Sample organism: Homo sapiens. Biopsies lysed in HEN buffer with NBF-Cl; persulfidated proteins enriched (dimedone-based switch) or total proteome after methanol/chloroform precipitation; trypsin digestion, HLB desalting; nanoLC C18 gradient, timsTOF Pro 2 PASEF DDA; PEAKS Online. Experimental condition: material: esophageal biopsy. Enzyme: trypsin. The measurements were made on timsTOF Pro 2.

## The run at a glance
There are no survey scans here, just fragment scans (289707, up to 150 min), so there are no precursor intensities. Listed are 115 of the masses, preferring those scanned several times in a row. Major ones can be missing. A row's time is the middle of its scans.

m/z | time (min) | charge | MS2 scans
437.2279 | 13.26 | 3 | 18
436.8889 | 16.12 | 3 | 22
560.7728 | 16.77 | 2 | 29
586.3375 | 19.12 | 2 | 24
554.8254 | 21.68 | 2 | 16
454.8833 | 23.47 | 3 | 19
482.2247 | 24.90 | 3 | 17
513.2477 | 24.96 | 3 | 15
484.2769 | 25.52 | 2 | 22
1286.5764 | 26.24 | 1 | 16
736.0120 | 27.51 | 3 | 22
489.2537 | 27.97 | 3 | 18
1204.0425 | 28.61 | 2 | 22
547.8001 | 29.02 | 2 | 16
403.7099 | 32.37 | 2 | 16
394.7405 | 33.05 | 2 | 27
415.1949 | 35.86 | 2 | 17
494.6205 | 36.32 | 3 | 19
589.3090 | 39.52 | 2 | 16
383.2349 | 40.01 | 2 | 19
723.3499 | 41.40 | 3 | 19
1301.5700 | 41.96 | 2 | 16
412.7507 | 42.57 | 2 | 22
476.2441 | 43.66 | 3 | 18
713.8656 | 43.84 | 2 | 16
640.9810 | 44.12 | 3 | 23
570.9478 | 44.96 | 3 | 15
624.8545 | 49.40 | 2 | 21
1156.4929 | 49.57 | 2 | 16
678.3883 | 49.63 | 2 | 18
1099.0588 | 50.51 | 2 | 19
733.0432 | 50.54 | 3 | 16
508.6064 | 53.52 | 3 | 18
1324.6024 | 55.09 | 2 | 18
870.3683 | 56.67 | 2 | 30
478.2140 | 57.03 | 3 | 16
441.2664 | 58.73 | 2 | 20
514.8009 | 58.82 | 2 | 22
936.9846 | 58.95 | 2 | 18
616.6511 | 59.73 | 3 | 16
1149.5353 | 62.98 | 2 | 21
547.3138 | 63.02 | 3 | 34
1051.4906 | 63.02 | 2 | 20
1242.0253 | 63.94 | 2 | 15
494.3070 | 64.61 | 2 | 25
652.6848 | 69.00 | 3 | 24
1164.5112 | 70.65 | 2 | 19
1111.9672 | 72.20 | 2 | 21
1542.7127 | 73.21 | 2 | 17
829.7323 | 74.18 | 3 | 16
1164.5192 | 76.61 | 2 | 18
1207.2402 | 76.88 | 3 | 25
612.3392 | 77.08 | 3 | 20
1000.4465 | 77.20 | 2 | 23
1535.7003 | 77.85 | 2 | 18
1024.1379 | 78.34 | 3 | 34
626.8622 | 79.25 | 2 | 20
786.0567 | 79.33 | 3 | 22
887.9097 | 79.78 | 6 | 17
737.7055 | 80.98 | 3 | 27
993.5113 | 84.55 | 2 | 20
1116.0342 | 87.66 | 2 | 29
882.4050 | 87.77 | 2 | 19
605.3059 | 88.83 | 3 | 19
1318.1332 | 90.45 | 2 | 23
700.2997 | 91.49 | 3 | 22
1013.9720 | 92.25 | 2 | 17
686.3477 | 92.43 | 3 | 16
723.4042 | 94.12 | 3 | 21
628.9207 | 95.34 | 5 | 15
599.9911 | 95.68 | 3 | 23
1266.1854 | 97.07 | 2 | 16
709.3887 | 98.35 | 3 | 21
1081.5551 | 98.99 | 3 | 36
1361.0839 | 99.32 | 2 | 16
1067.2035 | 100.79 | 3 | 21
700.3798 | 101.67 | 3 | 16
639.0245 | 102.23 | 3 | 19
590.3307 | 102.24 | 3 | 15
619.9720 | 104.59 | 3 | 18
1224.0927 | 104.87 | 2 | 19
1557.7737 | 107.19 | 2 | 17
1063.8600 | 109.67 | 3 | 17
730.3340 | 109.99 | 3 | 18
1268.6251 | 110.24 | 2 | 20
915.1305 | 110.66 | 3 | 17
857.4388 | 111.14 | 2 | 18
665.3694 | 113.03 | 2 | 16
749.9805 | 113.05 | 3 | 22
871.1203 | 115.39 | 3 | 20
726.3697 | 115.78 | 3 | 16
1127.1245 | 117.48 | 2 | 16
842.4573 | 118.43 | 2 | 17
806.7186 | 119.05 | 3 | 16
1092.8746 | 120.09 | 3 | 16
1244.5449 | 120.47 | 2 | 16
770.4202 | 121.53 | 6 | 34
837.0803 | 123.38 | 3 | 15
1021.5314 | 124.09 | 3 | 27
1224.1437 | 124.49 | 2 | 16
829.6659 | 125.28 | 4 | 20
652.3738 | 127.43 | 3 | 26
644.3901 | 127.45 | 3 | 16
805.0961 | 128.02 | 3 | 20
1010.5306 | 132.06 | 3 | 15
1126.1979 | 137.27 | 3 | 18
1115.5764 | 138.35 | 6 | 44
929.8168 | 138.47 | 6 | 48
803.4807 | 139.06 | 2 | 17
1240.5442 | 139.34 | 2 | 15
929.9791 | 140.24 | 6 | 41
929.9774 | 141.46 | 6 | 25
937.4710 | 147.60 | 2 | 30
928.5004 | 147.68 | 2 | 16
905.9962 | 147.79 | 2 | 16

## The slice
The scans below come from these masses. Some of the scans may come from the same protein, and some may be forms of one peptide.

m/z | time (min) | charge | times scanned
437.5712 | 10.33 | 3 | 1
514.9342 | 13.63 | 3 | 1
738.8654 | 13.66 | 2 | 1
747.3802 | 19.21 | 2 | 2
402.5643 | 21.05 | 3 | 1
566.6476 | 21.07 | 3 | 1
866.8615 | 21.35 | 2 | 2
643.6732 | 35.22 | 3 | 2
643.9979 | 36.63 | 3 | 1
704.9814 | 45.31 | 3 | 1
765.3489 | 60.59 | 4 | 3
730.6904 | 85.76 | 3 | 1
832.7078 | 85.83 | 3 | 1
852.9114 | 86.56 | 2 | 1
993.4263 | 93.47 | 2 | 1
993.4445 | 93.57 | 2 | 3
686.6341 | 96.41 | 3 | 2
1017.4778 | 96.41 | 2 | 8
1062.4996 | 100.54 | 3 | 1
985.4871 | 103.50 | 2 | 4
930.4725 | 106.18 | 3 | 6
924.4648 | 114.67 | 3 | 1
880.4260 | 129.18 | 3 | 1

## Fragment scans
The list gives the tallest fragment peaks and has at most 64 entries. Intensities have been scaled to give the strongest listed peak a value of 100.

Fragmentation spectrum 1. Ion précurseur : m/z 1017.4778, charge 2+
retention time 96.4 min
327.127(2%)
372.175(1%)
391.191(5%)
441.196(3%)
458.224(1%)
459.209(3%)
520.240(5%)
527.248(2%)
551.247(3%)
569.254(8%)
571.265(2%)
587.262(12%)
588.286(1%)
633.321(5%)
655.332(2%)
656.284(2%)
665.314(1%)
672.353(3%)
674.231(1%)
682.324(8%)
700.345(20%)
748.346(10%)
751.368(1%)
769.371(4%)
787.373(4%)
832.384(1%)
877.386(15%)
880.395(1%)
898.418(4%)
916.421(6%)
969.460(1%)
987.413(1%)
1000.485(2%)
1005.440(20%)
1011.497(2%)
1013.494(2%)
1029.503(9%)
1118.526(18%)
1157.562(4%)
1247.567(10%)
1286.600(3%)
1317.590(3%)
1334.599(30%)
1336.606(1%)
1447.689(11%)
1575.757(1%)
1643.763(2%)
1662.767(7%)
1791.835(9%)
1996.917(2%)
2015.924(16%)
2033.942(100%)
ID: ELESQISELQEDLESER
Assignment confidence: 99%
Protein: Myosin-9 (MYH9, P35579)
Annotated peaks: {"2033.942": "prec", "1334.599": "y11", "1005.440": "y8", "700.345": "b6", "1118.526": "y9", "877.386": "y7", "587.262": "b5", "1447.689": "y12", "748.346": "y6", "1247.567": "y10", "1791.835": "y15", "1029.503": "b9", "682.324": "b6-H2O", "569.254": "b5-H2O", "1662.767": "y14", "916.421": "b8", "520.240": "y4", "633.321": "y5", "391.191": "y3", "898.418": "b8-H2O", "787.373": "b7", "769.371": "b7-H2O", "1157.562": "b10", "459.209": "b4", "441.196": "b4-H2O", "1317.590": "y11-NH3", "1286.600": "b11", "672.353": "a6", "551.247": "y9-NH3^2", "1011.497": "b9-H2O", "1643.763": "b14", "372.175": "b3", "1575.757": "y13", "458.224": "int. LESQ", "987.413": "y8-H2O"}

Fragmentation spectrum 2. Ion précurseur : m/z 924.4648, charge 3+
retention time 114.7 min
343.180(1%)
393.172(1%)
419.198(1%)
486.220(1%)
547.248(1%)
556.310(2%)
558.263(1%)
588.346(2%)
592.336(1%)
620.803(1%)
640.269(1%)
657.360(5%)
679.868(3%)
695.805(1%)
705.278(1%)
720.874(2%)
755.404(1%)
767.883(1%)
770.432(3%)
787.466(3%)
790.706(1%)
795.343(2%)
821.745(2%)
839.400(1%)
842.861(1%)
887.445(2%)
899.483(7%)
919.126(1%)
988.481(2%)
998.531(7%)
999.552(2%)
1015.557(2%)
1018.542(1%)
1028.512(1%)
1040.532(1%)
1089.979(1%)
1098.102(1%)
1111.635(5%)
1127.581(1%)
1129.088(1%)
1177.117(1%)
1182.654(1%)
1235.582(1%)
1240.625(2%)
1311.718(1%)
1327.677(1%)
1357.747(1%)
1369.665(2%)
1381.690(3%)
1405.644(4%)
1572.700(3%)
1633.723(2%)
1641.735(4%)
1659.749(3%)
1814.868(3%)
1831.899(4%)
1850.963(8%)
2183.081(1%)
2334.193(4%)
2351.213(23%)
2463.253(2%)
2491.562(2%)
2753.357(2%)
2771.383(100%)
ID: SGFEPASLKEEVGEEAIVELVEN[Ammonia-loss]GKK
Assignment confidence: 35%
Competing matches: other (prob. 65%)
Protein: Myosin-9 (MYH9, P35579), if the peptide is right
Annotated peaks: {"2771.383": "prec", "2351.213": "y22", "998.531": "y9", "899.483": "y8", "657.360": "y6", "1111.635": "y10", "2334.193": "y22-NH3", "770.432": "y7", "1572.700": "b15-NH3", "556.310": "y10^2", "2463.253": "y23-NH3", "887.445": "b17^2", "720.874": "y13^2", "1240.625": "y23^2", "1127.581": "y21^2", "2183.081": "y20", "1182.654": "y11", "1311.718": "y12", "1028.512": "b10-H2O"}

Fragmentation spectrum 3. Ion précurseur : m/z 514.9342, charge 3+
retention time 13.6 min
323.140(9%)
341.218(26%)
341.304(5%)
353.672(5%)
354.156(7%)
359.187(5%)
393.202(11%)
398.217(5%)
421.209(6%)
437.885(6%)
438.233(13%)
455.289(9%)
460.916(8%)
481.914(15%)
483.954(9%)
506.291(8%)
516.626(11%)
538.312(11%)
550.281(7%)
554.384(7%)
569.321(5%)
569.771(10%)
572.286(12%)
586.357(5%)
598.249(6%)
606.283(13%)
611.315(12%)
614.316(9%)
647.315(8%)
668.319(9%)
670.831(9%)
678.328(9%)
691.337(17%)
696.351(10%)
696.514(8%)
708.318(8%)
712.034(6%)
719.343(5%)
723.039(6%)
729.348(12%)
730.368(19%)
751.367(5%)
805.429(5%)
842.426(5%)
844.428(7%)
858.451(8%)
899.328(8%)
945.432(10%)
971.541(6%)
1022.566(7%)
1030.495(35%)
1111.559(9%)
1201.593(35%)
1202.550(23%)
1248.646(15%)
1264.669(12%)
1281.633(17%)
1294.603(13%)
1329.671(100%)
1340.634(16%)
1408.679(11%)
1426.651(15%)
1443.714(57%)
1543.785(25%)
ID: VNKDDIQKM[Oxidation]NPPK
Assignment confidence: 98%
Protein: Myosin-9 (MYH9, P35579) (or a close relative)
Annotated peaks: {"1329.671": "y11", "1443.714": "y12", "1201.593": "y10", "341.218": "y3", "1281.633": "b11-H2O", "481.914": "y12^3", "438.233": "y4-NH3", "668.319": "b6-NH3", "858.451": "y7", "1022.566": "y9-CH4SO", "421.209": "y7-NH3^2", "971.541": "y8"}

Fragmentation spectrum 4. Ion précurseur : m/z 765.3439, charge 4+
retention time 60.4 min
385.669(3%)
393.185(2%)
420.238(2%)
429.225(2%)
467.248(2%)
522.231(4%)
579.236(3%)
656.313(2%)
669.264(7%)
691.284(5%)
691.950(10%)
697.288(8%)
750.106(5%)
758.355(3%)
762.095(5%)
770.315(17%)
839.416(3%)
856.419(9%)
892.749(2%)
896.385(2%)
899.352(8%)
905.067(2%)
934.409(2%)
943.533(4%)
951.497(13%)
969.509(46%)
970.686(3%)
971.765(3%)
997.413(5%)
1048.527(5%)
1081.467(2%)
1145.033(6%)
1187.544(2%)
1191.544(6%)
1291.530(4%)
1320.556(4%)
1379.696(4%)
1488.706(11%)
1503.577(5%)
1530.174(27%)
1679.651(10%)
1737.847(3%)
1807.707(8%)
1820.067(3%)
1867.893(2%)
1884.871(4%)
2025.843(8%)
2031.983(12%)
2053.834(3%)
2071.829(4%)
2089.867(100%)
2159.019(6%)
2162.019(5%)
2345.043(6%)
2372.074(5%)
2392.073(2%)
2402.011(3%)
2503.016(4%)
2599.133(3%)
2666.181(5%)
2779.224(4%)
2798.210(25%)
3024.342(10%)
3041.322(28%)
ID: FLSNGHVTIPGQQDKDM[Oxidation]FQETMEAM[Dioxidation]R
Assignment confidence: 20%
Competing matches: FLSNGHVTIPGQQDKDM[Oxidation]FQETM[Dioxidation]EAMR (prob. 20%); other (prob. 60%)
Protein: Myosin-9 (MYH9, P35579), if the peptide is right
Annotated peaks for the first candidate: {"2089.867": "y17", "969.509": "b9", "2798.210": "y24", "770.315": "y6", "951.497": "b9-H2O", "2031.983": "b18", "1679.651": "y13", "856.419": "b8", "2025.843": "y17-CH4SO", "697.288": "y17^3", "1807.707": "y14", "899.352": "y7", "669.264": "y5", "1145.033": "b20^2", "2372.074": "b21-H2O", "2071.829": "y17-H2O", "1884.871": "b17", "1379.696": "b13", "839.416": "b8-NH3", "385.669": "y6^2", "1737.847": "b16", "579.236": "y9-NH3^2", "656.313": "b6"}

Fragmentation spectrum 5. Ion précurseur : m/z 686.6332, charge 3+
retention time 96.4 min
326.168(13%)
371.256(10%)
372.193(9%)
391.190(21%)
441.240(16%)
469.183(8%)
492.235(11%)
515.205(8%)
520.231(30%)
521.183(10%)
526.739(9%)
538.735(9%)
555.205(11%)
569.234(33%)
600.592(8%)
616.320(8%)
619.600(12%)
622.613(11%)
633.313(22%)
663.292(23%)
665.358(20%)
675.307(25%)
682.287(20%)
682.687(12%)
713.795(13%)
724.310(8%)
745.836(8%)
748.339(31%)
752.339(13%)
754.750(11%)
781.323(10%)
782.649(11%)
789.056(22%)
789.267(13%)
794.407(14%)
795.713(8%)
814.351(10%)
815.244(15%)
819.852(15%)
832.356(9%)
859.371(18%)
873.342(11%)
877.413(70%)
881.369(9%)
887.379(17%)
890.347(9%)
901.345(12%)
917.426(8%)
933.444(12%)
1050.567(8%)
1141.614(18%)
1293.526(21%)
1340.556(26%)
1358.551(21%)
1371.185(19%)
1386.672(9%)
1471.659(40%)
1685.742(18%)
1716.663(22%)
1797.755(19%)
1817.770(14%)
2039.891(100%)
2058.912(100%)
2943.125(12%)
Relative to scan 1, this peptide measures about 23.94 Da heavier. The peaks in common include scan 1's y3, y4, y5 and y6. Shifted by that mass: scan 1's y11 to 1358.551.
ID: ELESQISELQEDLESER and an aluminium ion in place of three protons (+23.958 Da), position not fixed by the fragments
Assignment confidence: 90%
Protein: Myosin-9 (MYH9, P35579)
Annotated peaks: {"748.339": "y6", "520.231": "y4", "1340.556": "y11-H2O", "633.313": "y5", "391.190": "y3", "1293.526": "b11-NH3", "1358.551": "y11", "1797.755": "y15-H2O", "901.345": "y7", "515.205": "y8^2"}

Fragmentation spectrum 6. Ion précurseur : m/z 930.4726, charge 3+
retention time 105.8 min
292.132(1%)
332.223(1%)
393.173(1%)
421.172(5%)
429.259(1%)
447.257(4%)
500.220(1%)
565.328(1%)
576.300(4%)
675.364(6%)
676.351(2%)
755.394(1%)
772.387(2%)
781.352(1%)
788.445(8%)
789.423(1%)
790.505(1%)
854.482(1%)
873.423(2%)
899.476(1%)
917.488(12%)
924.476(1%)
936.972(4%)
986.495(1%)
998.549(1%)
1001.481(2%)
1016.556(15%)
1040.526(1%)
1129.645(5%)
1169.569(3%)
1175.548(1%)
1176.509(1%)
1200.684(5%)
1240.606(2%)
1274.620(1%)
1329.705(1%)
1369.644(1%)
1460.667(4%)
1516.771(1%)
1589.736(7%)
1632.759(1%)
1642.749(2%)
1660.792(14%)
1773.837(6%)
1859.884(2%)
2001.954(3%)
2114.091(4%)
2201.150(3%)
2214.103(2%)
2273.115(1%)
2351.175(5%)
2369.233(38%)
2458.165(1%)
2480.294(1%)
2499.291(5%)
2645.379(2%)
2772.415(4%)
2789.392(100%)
ID: SGFEPASLKEEVGEEAIVELVEN[Deamidated]GKK
Assignment confidence: 90%
Protein: Myosin-9 (MYH9, P35579)
Annotated peaks: {"2789.392": "prec", "2369.233": "y22", "1016.556": "y9", "1660.792": "b16", "917.488": "b9", "788.445": "y7", "1589.736": "b15", "1773.837": "b17", "675.364": "y6", "421.172": "b4", "1129.645": "y10", "1200.684": "y11", "2114.091": "y19", "1460.667": "b14", "447.257": "y4", "936.972": "b18^2", "576.300": "y5", "2201.150": "y20", "2001.954": "b19", "2645.379": "y24", "2214.103": "b21", "1001.481": "b19^2", "1642.749": "b16-H2O", "332.223": "y3", "924.476": "prec-H2O^3", "899.476": "b9-H2O", "393.173": "a4", "292.132": "b3", "1632.759": "a16", "565.328": "y10^2", "2458.165": "b23", "2480.294": "y23-H2O", "500.220": "b5-H2O", "1175.548": "b11", "1329.705": "y12", "998.549": "y9-H2O", "1274.620": "b12"}

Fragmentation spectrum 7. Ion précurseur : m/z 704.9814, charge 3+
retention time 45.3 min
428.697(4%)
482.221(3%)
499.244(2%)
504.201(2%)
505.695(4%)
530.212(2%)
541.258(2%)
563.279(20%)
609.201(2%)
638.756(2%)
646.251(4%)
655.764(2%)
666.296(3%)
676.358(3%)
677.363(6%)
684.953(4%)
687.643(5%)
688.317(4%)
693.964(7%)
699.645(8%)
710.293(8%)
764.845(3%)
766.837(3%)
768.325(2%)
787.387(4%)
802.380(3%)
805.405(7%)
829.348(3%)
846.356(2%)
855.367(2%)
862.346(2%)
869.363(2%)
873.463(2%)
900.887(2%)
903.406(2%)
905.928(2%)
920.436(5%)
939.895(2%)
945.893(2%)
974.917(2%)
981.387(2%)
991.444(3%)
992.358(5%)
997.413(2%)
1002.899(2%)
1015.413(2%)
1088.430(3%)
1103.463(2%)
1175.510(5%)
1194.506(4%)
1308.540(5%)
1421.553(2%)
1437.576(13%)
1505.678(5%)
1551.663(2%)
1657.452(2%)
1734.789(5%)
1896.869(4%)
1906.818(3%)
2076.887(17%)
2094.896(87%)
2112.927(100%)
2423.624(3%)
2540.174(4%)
ID: QAQQERDELADEIANSSGK and an aluminium ion in place of three protons (+23.958 Da), position not fixed by the fragments
Assignment confidence: 40%
Competing matches: other (prob. 60%)
Protein: Myosin-9 (MYH9, P35579), if the peptide is right
Annotated peaks: {"2112.927": "prec", "563.279": "y6", "1437.576": "b12", "710.293": "b12-H2O^2", "805.405": "y8", "1308.540": "b11", "428.697": "b7^2", "646.251": "b11-NH3^2", "787.387": "y8-H2O", "764.845": "y14^2", "676.358": "y7", "766.837": "b13-H2O^2", "997.413": "y10-H2O", "1015.413": "y10", "974.917": "b18-H2O^2"}

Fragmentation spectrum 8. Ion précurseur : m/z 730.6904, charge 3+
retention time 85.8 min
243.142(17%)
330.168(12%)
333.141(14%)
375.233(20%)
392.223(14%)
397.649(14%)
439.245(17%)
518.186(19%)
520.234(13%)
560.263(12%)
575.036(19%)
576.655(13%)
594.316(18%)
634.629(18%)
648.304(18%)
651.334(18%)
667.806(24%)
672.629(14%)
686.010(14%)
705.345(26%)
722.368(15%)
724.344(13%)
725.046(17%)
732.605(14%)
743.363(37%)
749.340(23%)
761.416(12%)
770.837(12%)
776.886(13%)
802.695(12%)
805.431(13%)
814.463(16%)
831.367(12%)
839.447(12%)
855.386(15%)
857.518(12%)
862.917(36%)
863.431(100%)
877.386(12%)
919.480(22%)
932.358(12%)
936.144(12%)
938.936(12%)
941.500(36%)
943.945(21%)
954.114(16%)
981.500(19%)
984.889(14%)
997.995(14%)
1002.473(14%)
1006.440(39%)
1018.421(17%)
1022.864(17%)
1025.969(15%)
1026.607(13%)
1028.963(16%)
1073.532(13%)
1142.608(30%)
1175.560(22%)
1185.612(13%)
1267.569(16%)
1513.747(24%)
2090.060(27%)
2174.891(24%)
Compared with scan 1, the neutral mass is about 156.11 Da heavier. The peaks in common include that scan's y4 and y7. Shifted by that mass: scan 1's b5 to 743.363 (b6 here), b9 to 1185.612 (b10 here).
ID: RELESQISELQEDLESER
Assignment confidence: 60%
Competing matches: other (prob. 40%)
Protein: Myosin-9 (MYH9, P35579), if the peptide is right
Annotated peaks: {"743.363": "b6", "667.806": "y11^2", "943.945": "b16^2", "520.234": "y4", "724.344": "y12^2", "1185.612": "b10", "877.386": "y7"}

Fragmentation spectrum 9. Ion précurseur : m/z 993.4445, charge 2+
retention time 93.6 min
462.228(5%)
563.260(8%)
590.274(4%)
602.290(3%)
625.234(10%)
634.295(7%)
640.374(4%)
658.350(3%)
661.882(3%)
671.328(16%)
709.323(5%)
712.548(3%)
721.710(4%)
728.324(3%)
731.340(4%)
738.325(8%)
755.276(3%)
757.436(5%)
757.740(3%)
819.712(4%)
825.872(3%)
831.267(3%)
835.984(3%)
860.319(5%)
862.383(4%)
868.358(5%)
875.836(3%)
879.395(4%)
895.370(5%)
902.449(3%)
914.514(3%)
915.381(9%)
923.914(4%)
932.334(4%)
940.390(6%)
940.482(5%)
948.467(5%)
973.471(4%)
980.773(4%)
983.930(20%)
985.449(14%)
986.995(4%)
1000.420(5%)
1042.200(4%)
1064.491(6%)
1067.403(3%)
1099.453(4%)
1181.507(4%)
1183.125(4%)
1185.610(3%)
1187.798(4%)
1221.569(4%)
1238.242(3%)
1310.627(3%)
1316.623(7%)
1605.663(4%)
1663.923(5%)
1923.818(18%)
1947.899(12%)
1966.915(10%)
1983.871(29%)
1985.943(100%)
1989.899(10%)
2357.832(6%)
ID: TQLEELEDELQATEDAK, carrying an aluminium ion in place of three protons (+23.958 Da) at an undetermined site
Assignment confidence: 40%
Competing matches: other (prob. 60%)
Protein: Myosin-9 (MYH9, P35579) (or a close relative), if the peptide is right
Annotated peaks: {"625.234": "b5", "738.325": "b6", "563.260": "y5", "634.295": "y6"}

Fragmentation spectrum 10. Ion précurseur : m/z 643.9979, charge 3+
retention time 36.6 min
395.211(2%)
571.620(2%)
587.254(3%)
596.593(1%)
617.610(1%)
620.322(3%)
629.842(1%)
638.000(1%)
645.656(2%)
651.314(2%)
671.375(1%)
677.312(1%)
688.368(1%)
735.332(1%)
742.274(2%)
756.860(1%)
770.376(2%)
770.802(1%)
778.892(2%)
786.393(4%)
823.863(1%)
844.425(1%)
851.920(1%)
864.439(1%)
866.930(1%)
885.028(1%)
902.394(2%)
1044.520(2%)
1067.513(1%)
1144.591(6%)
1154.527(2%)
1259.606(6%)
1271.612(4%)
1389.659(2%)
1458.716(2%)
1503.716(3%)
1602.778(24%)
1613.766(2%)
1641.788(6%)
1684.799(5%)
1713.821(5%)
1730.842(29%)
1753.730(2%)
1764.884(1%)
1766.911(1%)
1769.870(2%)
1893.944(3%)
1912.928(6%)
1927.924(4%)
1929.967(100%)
ID: AKQTLEN[Deamidated]ERGELANEVK
Assignment confidence: 55%
Competing matches: other (prob. 45%)
Protein: Myosin-9 (MYH9, P35579), if the peptide is right
Annotated peaks: {"1929.967": "prec", "1730.842": "y15", "1602.778": "y14", "1144.591": "y10", "1259.606": "y11", "1684.799": "b15", "1713.821": "y15-NH3", "786.393": "b7", "638.000": "prec-H2O^3", "671.375": "b6"}

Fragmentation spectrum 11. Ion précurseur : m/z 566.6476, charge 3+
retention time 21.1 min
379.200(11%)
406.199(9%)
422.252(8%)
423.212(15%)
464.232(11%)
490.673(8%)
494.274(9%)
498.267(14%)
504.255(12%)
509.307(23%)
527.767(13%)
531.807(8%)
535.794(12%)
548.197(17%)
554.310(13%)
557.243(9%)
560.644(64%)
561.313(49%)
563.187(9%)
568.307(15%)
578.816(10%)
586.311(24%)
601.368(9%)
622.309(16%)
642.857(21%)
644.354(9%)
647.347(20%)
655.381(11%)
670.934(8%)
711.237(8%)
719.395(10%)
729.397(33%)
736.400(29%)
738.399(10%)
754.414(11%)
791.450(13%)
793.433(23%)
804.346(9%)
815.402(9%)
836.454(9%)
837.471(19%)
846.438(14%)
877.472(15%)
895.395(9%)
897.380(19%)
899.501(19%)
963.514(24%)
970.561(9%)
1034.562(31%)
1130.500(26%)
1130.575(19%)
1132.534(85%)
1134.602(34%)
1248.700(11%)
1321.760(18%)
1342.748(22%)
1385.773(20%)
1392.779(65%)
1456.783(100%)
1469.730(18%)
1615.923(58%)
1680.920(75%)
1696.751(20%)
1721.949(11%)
ID: QIATLHAQVADM[Oxidation]KKK
Assignment confidence: 99%
Protein: Myosin-9 (MYH9, P35579)
Annotated peaks: {"1456.783": "y13", "560.644": "prec-H2O^3", "1034.562": "y9", "736.400": "y6", "963.514": "y8", "586.311": "y10^2", "509.307": "b5-H2O", "642.857": "y11^2", "647.347": "b6-NH3", "1385.773": "y12", "1130.575": "b11-H2O", "1321.760": "y12-CH4SO", "846.438": "b8-NH3", "970.561": "y9-CH4SO", "601.368": "y5-CH4SO"}

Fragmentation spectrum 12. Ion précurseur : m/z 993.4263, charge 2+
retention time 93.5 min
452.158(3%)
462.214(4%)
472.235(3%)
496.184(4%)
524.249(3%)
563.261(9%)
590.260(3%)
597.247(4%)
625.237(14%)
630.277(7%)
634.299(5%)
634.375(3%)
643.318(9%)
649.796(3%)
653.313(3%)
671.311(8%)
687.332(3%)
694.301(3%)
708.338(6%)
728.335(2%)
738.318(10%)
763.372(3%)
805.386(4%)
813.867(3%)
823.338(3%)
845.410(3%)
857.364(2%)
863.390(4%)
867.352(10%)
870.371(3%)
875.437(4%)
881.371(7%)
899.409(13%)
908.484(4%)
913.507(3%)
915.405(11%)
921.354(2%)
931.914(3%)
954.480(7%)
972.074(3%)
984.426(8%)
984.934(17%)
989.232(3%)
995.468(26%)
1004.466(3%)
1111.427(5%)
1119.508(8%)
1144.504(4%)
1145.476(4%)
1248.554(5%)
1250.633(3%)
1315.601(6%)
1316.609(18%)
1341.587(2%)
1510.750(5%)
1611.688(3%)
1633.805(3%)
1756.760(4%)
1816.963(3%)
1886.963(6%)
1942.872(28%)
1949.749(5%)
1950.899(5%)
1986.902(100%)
ID: TQLEELEDELQATEDAK with an aluminium ion in place of three protons (+23.958 Da) (unlocalised)
Assignment confidence: 90%
Protein: Myosin-9 (MYH9, P35579) (or a close relative)
Annotated peaks: {"984.934": "prec-H2O^2 isotope", "625.237": "b5", "738.318": "b6", "867.352": "b7", "563.261": "y5", "984.426": "prec-H2O^2", "1119.508": "y10", "1111.427": "b9", "634.299": "y6", "1248.554": "y11", "1756.760": "y15", "875.437": "y8", "462.214": "y4", "472.235": "b4", "870.371": "y15-NH3^2"}

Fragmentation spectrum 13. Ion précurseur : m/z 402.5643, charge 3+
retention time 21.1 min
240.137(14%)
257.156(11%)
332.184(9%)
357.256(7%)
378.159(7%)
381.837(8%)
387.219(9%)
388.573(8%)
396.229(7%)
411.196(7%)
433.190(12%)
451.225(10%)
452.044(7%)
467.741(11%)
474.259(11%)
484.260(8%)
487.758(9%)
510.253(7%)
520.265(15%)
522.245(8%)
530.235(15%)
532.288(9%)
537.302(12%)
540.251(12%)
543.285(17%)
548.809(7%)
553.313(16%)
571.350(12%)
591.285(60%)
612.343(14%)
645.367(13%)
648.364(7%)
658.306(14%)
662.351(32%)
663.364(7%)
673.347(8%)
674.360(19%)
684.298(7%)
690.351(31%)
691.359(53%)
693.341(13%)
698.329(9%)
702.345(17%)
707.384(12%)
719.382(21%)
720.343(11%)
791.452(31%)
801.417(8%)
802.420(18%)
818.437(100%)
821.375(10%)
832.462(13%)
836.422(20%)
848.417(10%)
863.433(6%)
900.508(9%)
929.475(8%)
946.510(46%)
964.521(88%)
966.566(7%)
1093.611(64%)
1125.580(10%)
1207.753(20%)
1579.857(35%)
ID: IKVGRDYVQK
Assignment confidence: 25%
Competing matches: other (prob. 75%)
Protein: Myosin-9 (MYH9, P35579) (or a close relative), if the peptide is right
Annotated peaks: {"964.521": "y8", "946.510": "y8-H2O", "832.462": "b7", "537.302": "y4", "474.259": "y8-NH3^2", "848.417": "y7-NH3"}

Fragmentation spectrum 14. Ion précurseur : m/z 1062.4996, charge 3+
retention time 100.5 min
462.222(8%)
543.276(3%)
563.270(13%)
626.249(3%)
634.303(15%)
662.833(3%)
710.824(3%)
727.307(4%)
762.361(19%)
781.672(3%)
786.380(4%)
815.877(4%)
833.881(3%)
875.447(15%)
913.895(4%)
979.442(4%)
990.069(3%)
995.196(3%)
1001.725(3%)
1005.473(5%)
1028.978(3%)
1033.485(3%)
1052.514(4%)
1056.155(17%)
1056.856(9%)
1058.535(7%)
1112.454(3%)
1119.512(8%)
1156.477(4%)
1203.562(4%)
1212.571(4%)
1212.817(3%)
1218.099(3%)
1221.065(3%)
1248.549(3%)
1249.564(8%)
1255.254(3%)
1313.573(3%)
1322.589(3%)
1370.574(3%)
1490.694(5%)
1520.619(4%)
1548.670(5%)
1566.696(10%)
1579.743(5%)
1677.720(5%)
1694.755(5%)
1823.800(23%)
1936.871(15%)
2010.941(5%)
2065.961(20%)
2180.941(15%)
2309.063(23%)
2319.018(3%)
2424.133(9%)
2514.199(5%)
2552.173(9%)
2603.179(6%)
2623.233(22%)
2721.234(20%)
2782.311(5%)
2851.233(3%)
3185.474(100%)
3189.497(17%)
ID: ALEQQVEEM[Oxidation]KTQLEELEDELQATEDAK, carrying a sodium ion in place of a proton (+21.982 Da) at an undetermined site
Assignment confidence: 40%
Competing matches: other (prob. 60%)
Protein: Myosin-9 (MYH9, P35579), if the peptide is right
Annotated peaks: {"3185.474": "prec", "2623.233": "b22", "762.361": "y7", "875.447": "y8", "634.303": "y6", "563.270": "y5", "2424.133": "b20", "2552.173": "b21", "462.222": "y4", "1119.512": "y10", "1490.694": "y13", "1203.562": "b20-H2O^2", "1212.571": "b20^2", "1248.549": "y11"}

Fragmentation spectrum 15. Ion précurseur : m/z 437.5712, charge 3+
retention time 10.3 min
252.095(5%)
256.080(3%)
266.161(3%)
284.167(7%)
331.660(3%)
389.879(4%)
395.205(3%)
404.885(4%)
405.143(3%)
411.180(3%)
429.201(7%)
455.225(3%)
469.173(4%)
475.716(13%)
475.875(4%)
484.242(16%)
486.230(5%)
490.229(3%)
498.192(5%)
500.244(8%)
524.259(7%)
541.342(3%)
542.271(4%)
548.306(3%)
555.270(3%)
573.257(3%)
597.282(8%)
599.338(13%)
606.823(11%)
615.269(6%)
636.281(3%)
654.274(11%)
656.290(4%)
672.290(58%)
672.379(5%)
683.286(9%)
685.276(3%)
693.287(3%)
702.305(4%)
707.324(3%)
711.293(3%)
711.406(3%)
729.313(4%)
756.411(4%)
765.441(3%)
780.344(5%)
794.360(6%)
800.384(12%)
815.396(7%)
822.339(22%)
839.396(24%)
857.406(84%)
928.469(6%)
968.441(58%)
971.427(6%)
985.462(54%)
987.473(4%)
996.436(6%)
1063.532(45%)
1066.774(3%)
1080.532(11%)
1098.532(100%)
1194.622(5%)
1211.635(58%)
ID: VLLQGKGDSEHK
Assignment confidence: 99%
Protein: Myosin-9 (MYH9, P35579)
Annotated peaks: {"857.406": "y8", "1211.635": "y11", "968.441": "y9-NH3", "672.290": "y6", "985.462": "y9", "839.396": "y8-H2O", "800.384": "y7", "1080.532": "y10-H2O", "654.274": "y6-H2O", "500.244": "y4", "429.201": "y8^2", "284.167": "y2", "615.269": "y5", "395.205": "y3-H2O", "266.161": "y2-H2O"}

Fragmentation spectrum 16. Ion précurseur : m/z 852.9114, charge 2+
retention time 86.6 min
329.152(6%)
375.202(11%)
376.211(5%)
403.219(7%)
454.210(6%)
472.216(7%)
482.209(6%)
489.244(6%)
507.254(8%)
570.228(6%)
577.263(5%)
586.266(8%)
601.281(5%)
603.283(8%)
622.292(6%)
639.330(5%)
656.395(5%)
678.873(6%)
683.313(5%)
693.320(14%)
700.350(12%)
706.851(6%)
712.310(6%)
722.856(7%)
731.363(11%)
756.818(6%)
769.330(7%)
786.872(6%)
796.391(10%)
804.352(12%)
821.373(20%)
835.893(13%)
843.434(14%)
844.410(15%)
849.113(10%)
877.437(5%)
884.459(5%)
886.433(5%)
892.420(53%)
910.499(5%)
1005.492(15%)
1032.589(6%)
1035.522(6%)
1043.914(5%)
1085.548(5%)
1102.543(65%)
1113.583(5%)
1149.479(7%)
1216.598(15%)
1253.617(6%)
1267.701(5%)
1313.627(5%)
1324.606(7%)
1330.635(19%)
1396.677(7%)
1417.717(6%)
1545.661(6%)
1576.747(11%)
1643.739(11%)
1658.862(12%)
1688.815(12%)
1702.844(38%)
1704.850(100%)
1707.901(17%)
ID: NFINNPLAQADW[Dioxidation]AAK
Assignment confidence: 85%
Competing matches: other (prob. 15%)
Protein: Myosin-9 (MYH9, P35579)
Annotated peaks: {"1102.543": "y10", "892.420": "y8", "821.373": "y7", "1330.635": "y12", "844.410": "prec-NH3^2", "1216.598": "y11", "1005.492": "y9", "693.320": "y6", "700.350": "b6", "804.352": "y7-NH3", "375.202": "b3", "796.391": "b7-NH3", "586.266": "b5-NH3", "507.254": "y4", "603.283": "b5", "472.216": "b4-NH3", "622.292": "y5", "489.244": "b4", "1313.627": "y12-NH3", "884.459": "b8", "683.313": "b6-NH3"}

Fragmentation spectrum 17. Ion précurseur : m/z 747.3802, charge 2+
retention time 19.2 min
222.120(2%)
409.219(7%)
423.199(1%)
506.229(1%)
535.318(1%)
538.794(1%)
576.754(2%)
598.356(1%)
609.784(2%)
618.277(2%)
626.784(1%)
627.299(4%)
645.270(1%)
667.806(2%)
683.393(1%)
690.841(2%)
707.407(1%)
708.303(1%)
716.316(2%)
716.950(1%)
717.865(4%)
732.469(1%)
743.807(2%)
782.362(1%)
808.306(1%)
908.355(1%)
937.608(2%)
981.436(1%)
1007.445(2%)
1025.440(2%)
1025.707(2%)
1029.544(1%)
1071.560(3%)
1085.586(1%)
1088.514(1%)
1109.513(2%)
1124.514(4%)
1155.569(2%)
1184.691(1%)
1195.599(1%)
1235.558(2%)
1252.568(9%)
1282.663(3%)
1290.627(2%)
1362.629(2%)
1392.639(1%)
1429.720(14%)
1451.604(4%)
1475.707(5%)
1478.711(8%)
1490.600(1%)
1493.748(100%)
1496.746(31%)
ID: LKQVEDEKN[Deamidated]SFR
Assignment confidence: 85%
Competing matches: other (prob. 15%)
Protein: Myosin-9 (MYH9, P35579)
Annotated peaks: {"1493.748": "prec", "1252.568": "y10", "409.219": "y3", "1124.514": "y9", "1362.629": "y11-H2O", "1155.569": "b10-NH3", "1007.445": "y8-H2O", "1025.440": "y8", "690.841": "y11^2", "618.277": "y10-NH3^2", "1235.558": "y10-NH3", "506.229": "y4-H2O", "598.356": "b5", "626.784": "y10^2"}

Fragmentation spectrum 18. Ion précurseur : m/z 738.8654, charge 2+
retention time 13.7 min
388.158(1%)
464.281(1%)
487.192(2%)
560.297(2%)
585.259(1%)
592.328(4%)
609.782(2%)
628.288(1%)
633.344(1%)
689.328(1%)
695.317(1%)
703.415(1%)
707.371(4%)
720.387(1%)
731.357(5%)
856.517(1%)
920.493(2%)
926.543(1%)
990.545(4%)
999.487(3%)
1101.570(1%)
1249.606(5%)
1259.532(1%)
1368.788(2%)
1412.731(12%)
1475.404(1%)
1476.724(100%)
ID: VEEEAAQKNM[Oxidation]ALK
Assignment confidence: 90%
Protein: Myosin-9 (MYH9, P35579)
Annotated peaks: {"990.545": "y9", "999.487": "b9", "560.297": "y10^2", "689.328": "y12^2", "926.543": "y9-CH4SO", "1101.570": "y10-H2O"}

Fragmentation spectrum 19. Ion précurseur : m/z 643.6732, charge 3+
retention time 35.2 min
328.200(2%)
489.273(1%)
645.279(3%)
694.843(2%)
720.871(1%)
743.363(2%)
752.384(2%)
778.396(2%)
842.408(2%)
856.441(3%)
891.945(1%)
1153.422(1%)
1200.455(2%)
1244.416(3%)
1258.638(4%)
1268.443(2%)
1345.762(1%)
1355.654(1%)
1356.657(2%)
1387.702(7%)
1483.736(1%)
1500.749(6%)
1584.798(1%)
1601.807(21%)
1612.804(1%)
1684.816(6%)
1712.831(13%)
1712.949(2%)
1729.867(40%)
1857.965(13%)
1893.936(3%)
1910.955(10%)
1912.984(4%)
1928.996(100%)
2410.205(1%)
ID: AKQTLENERGELANEVK
Assignment confidence: 99%
Protein: Myosin-9 (MYH9, P35579)
Annotated peaks: {"1928.996": "prec", "1729.867": "y15", "1601.807": "y14", "1857.965": "y16", "1712.831": "y15-NH3", "1387.702": "y12", "1500.749": "y13", "1258.638": "y11", "856.441": "y15-H2O^2", "842.408": "b15^2", "328.200": "b3", "1584.798": "y14-NH3", "489.273": "y4", "891.945": "b16^2", "720.871": "b13^2", "1483.736": "y13-NH3"}

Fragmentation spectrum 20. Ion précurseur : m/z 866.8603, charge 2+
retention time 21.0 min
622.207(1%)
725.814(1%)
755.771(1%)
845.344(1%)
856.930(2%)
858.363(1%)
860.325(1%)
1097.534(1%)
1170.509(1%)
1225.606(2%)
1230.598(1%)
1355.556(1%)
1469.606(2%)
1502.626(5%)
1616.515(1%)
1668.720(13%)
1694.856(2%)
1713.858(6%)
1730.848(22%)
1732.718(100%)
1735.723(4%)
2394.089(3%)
ID: TEM[Oxidation]EDLM[Dioxidation]SSKDDVGK
Assignment confidence: 30%
Competing matches: other (prob. 70%)
Protein: Myosin-9 (MYH9, P35579), if the peptide is right
Annotated peaks: {"1732.718": "prec", "1502.626": "y13", "622.207": "b5", "858.363": "prec-NH3^2"}

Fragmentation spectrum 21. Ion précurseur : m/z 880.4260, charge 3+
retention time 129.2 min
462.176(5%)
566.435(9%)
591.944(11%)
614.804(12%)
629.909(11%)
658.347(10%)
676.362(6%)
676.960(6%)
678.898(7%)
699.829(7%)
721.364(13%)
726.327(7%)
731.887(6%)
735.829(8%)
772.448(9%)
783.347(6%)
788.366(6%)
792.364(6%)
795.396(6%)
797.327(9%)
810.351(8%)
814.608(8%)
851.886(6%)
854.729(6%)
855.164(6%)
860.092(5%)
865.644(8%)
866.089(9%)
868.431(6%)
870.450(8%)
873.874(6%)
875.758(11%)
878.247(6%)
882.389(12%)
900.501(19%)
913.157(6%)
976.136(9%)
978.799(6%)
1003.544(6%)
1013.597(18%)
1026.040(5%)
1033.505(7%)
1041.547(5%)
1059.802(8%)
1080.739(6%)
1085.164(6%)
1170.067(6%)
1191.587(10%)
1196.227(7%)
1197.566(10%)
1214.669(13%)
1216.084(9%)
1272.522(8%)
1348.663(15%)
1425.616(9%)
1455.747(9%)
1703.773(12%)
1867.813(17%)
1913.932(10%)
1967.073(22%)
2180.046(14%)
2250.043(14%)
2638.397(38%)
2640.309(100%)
ID: KLEGDSTDLSDQIAELQAQIAELK and an aluminium ion in place of three protons (+23.958 Da), position not fixed by the fragments
Assignment confidence: 40%
Competing matches: other (prob. 60%)
Protein: Myosin-9 (MYH9, P35579), if the peptide is right
Annotated peaks: {"900.501": "y8", "1013.597": "y9", "1867.813": "b17", "2180.046": "b20", "772.448": "y7"}

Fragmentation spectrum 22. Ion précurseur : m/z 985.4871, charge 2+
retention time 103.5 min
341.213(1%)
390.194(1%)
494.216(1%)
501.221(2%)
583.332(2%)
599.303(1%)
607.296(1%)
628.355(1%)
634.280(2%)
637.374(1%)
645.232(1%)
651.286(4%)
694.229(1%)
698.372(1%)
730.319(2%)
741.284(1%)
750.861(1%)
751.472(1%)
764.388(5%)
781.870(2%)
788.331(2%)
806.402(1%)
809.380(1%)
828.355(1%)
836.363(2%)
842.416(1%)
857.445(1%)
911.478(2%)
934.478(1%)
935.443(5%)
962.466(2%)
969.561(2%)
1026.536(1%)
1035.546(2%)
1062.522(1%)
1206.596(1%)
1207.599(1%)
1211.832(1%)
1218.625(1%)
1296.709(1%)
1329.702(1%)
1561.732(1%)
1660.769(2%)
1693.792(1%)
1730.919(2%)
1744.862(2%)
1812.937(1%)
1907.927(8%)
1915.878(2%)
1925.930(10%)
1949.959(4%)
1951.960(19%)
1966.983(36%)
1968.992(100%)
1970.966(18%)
ID: LQVELDNVTGLLSQSDSK with an aluminium ion in place of three protons (+23.958 Da); the site is not settled
Assignment confidence: 40%
Competing matches: other (prob. 60%)
Protein: Myosin-9 (MYH9, P35579), if the peptide is right
Annotated peaks: {"764.388": "y7", "935.443": "b8", "651.286": "y6", "634.280": "y6-NH3", "836.363": "b7", "1035.546": "y10", "934.478": "y9", "607.296": "b5", "1207.599": "b11 isotope", "1206.596": "b11", "494.216": "b4", "341.213": "b3"}

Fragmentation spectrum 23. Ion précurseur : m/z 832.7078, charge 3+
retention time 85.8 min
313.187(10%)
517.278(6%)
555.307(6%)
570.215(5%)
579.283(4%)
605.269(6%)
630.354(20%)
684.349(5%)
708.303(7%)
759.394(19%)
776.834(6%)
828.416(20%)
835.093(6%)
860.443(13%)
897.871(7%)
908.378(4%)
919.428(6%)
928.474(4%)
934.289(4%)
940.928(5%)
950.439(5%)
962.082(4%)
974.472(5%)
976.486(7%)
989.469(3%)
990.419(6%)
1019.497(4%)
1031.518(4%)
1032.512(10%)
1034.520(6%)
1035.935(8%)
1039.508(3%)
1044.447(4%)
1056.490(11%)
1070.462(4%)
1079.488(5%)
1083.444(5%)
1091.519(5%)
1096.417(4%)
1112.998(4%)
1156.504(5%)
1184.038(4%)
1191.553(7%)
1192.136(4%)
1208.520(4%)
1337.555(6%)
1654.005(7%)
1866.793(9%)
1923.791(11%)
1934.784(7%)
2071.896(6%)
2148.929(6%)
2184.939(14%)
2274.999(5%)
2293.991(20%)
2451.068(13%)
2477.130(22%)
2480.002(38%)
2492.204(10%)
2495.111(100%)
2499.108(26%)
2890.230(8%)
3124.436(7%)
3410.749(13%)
ID: IAQLEEELEEEQGNTELINDR with an aluminium ion in place of three protons (+23.958 Da); the site is not settled
Assignment confidence: 90%
Protein: Myosin-9 (MYH9, P35579)
Annotated peaks: {"2293.991": "y19-H2O", "630.354": "y5", "759.394": "y6", "860.443": "y7", "1923.791": "y16-H2O", "313.187": "b3", "1866.793": "b16", "1035.935": "y17^2", "708.303": "b6", "555.307": "b5", "517.278": "y4", "1337.555": "b11", "1079.488": "b9", "950.439": "b8", "1156.504": "y19^2", "974.472": "y8", "1208.520": "b10", "1031.518": "y9"}

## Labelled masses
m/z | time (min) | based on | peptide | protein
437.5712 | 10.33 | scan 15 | VLLQGKGDSEHK | MYH9
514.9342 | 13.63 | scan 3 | VNKDDIQKM[Oxidation]NPPK | MYH9 (or a close relative)
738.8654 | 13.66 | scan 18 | VEEEAAQKNM[Oxidation]ALK | MYH9
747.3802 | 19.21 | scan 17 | LKQVEDEKN[Deamidated]SFR | MYH9
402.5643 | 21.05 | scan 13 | IKVGRDYVQK (only a guess) | MYH9 (or a close relative), if the peptide is right
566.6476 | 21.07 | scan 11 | QIATLHAQVADM[Oxidation]KKK | MYH9
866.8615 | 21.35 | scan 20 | TEM[Oxidation]EDLM[Dioxidation]SSKDDVGK (only a guess) | MYH9, if the peptide is right
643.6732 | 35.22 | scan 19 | AKQTLENERGELANEVK | MYH9
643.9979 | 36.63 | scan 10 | AKQTLEN[Deamidated]ERGELANEVK (uncertain) | MYH9, if the peptide is right
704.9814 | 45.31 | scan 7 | QAQQERDELADEIANSSGK plus an aluminium ion in place of three protons (+23.958 Da), site not determined (only a guess) | MYH9, if the peptide is right
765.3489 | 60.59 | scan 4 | FLSNGHVTIPGQQDKDM[Oxidation]FQETMEAM[Dioxidation]R (only a guess) | MYH9, if the peptide is right
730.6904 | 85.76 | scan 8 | RELESQISELQEDLESER (uncertain) | MYH9, if the peptide is right
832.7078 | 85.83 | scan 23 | IAQLEEELEEEQGNTELINDR, carrying an aluminium ion in place of three protons (+23.958 Da) at an undetermined site | MYH9
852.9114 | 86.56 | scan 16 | NFINNPLAQADW[Dioxidation]AAK | MYH9
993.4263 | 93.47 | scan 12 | TQLEELEDELQATEDAK + an aluminium ion in place of three protons (+23.958 Da) (site open) | MYH9 (or a close relative)
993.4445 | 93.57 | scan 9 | TQLEELEDELQATEDAK + an aluminium ion in place of three protons (+23.958 Da) (site open) (only a guess) | MYH9 (or a close relative), if the peptide is right
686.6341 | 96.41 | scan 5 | ELESQISELQEDLESER plus an aluminium ion in place of three protons (+23.958 Da), site not determined | MYH9
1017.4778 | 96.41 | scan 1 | ELESQISELQEDLESER | MYH9
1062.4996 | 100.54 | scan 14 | ALEQQVEEM[Oxidation]KTQLEELEDELQATEDAK with a sodium ion in place of a proton (+21.982 Da); the site is not settled (only a guess) | MYH9, if the peptide is right
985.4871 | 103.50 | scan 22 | LQVELDNVTGLLSQSDSK + an aluminium ion in place of three protons (+23.958 Da) (site open) (only a guess) | MYH9, if the peptide is right
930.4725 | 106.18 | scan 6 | SGFEPASLKEEVGEEAIVELVEN[Deamidated]GKK | MYH9
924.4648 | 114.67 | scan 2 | SGFEPASLKEEVGEEAIVELVEN[Ammonia-loss]GKK (only a guess) | MYH9, if the peptide is right
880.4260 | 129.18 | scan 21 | KLEGDSTDLSDQIAELQAQIAELK with an aluminium ion in place of three protons (+23.958 Da); the site is not settled (only a guess) | MYH9, if the peptide is right

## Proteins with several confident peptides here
- Scans 1, 3, 5, 6, 11, 12, 15, 16, 17, 18, 19 and 23: 11 peptides of Myosin-9 (MYH9, P35579). These scans cover residues 15-29, 39-64, 67-79, 1092-1104, 1108-1124, 1218-1246, 1331-1342, 1358-1372, 1539-1555 and 1731-1751 of its 1960 residues. 2 of the peptides could also come from a close relative. Scans 2, 4, 7, 8, 9, 10, 13, 14, 20, 21 and 22 may belong here too.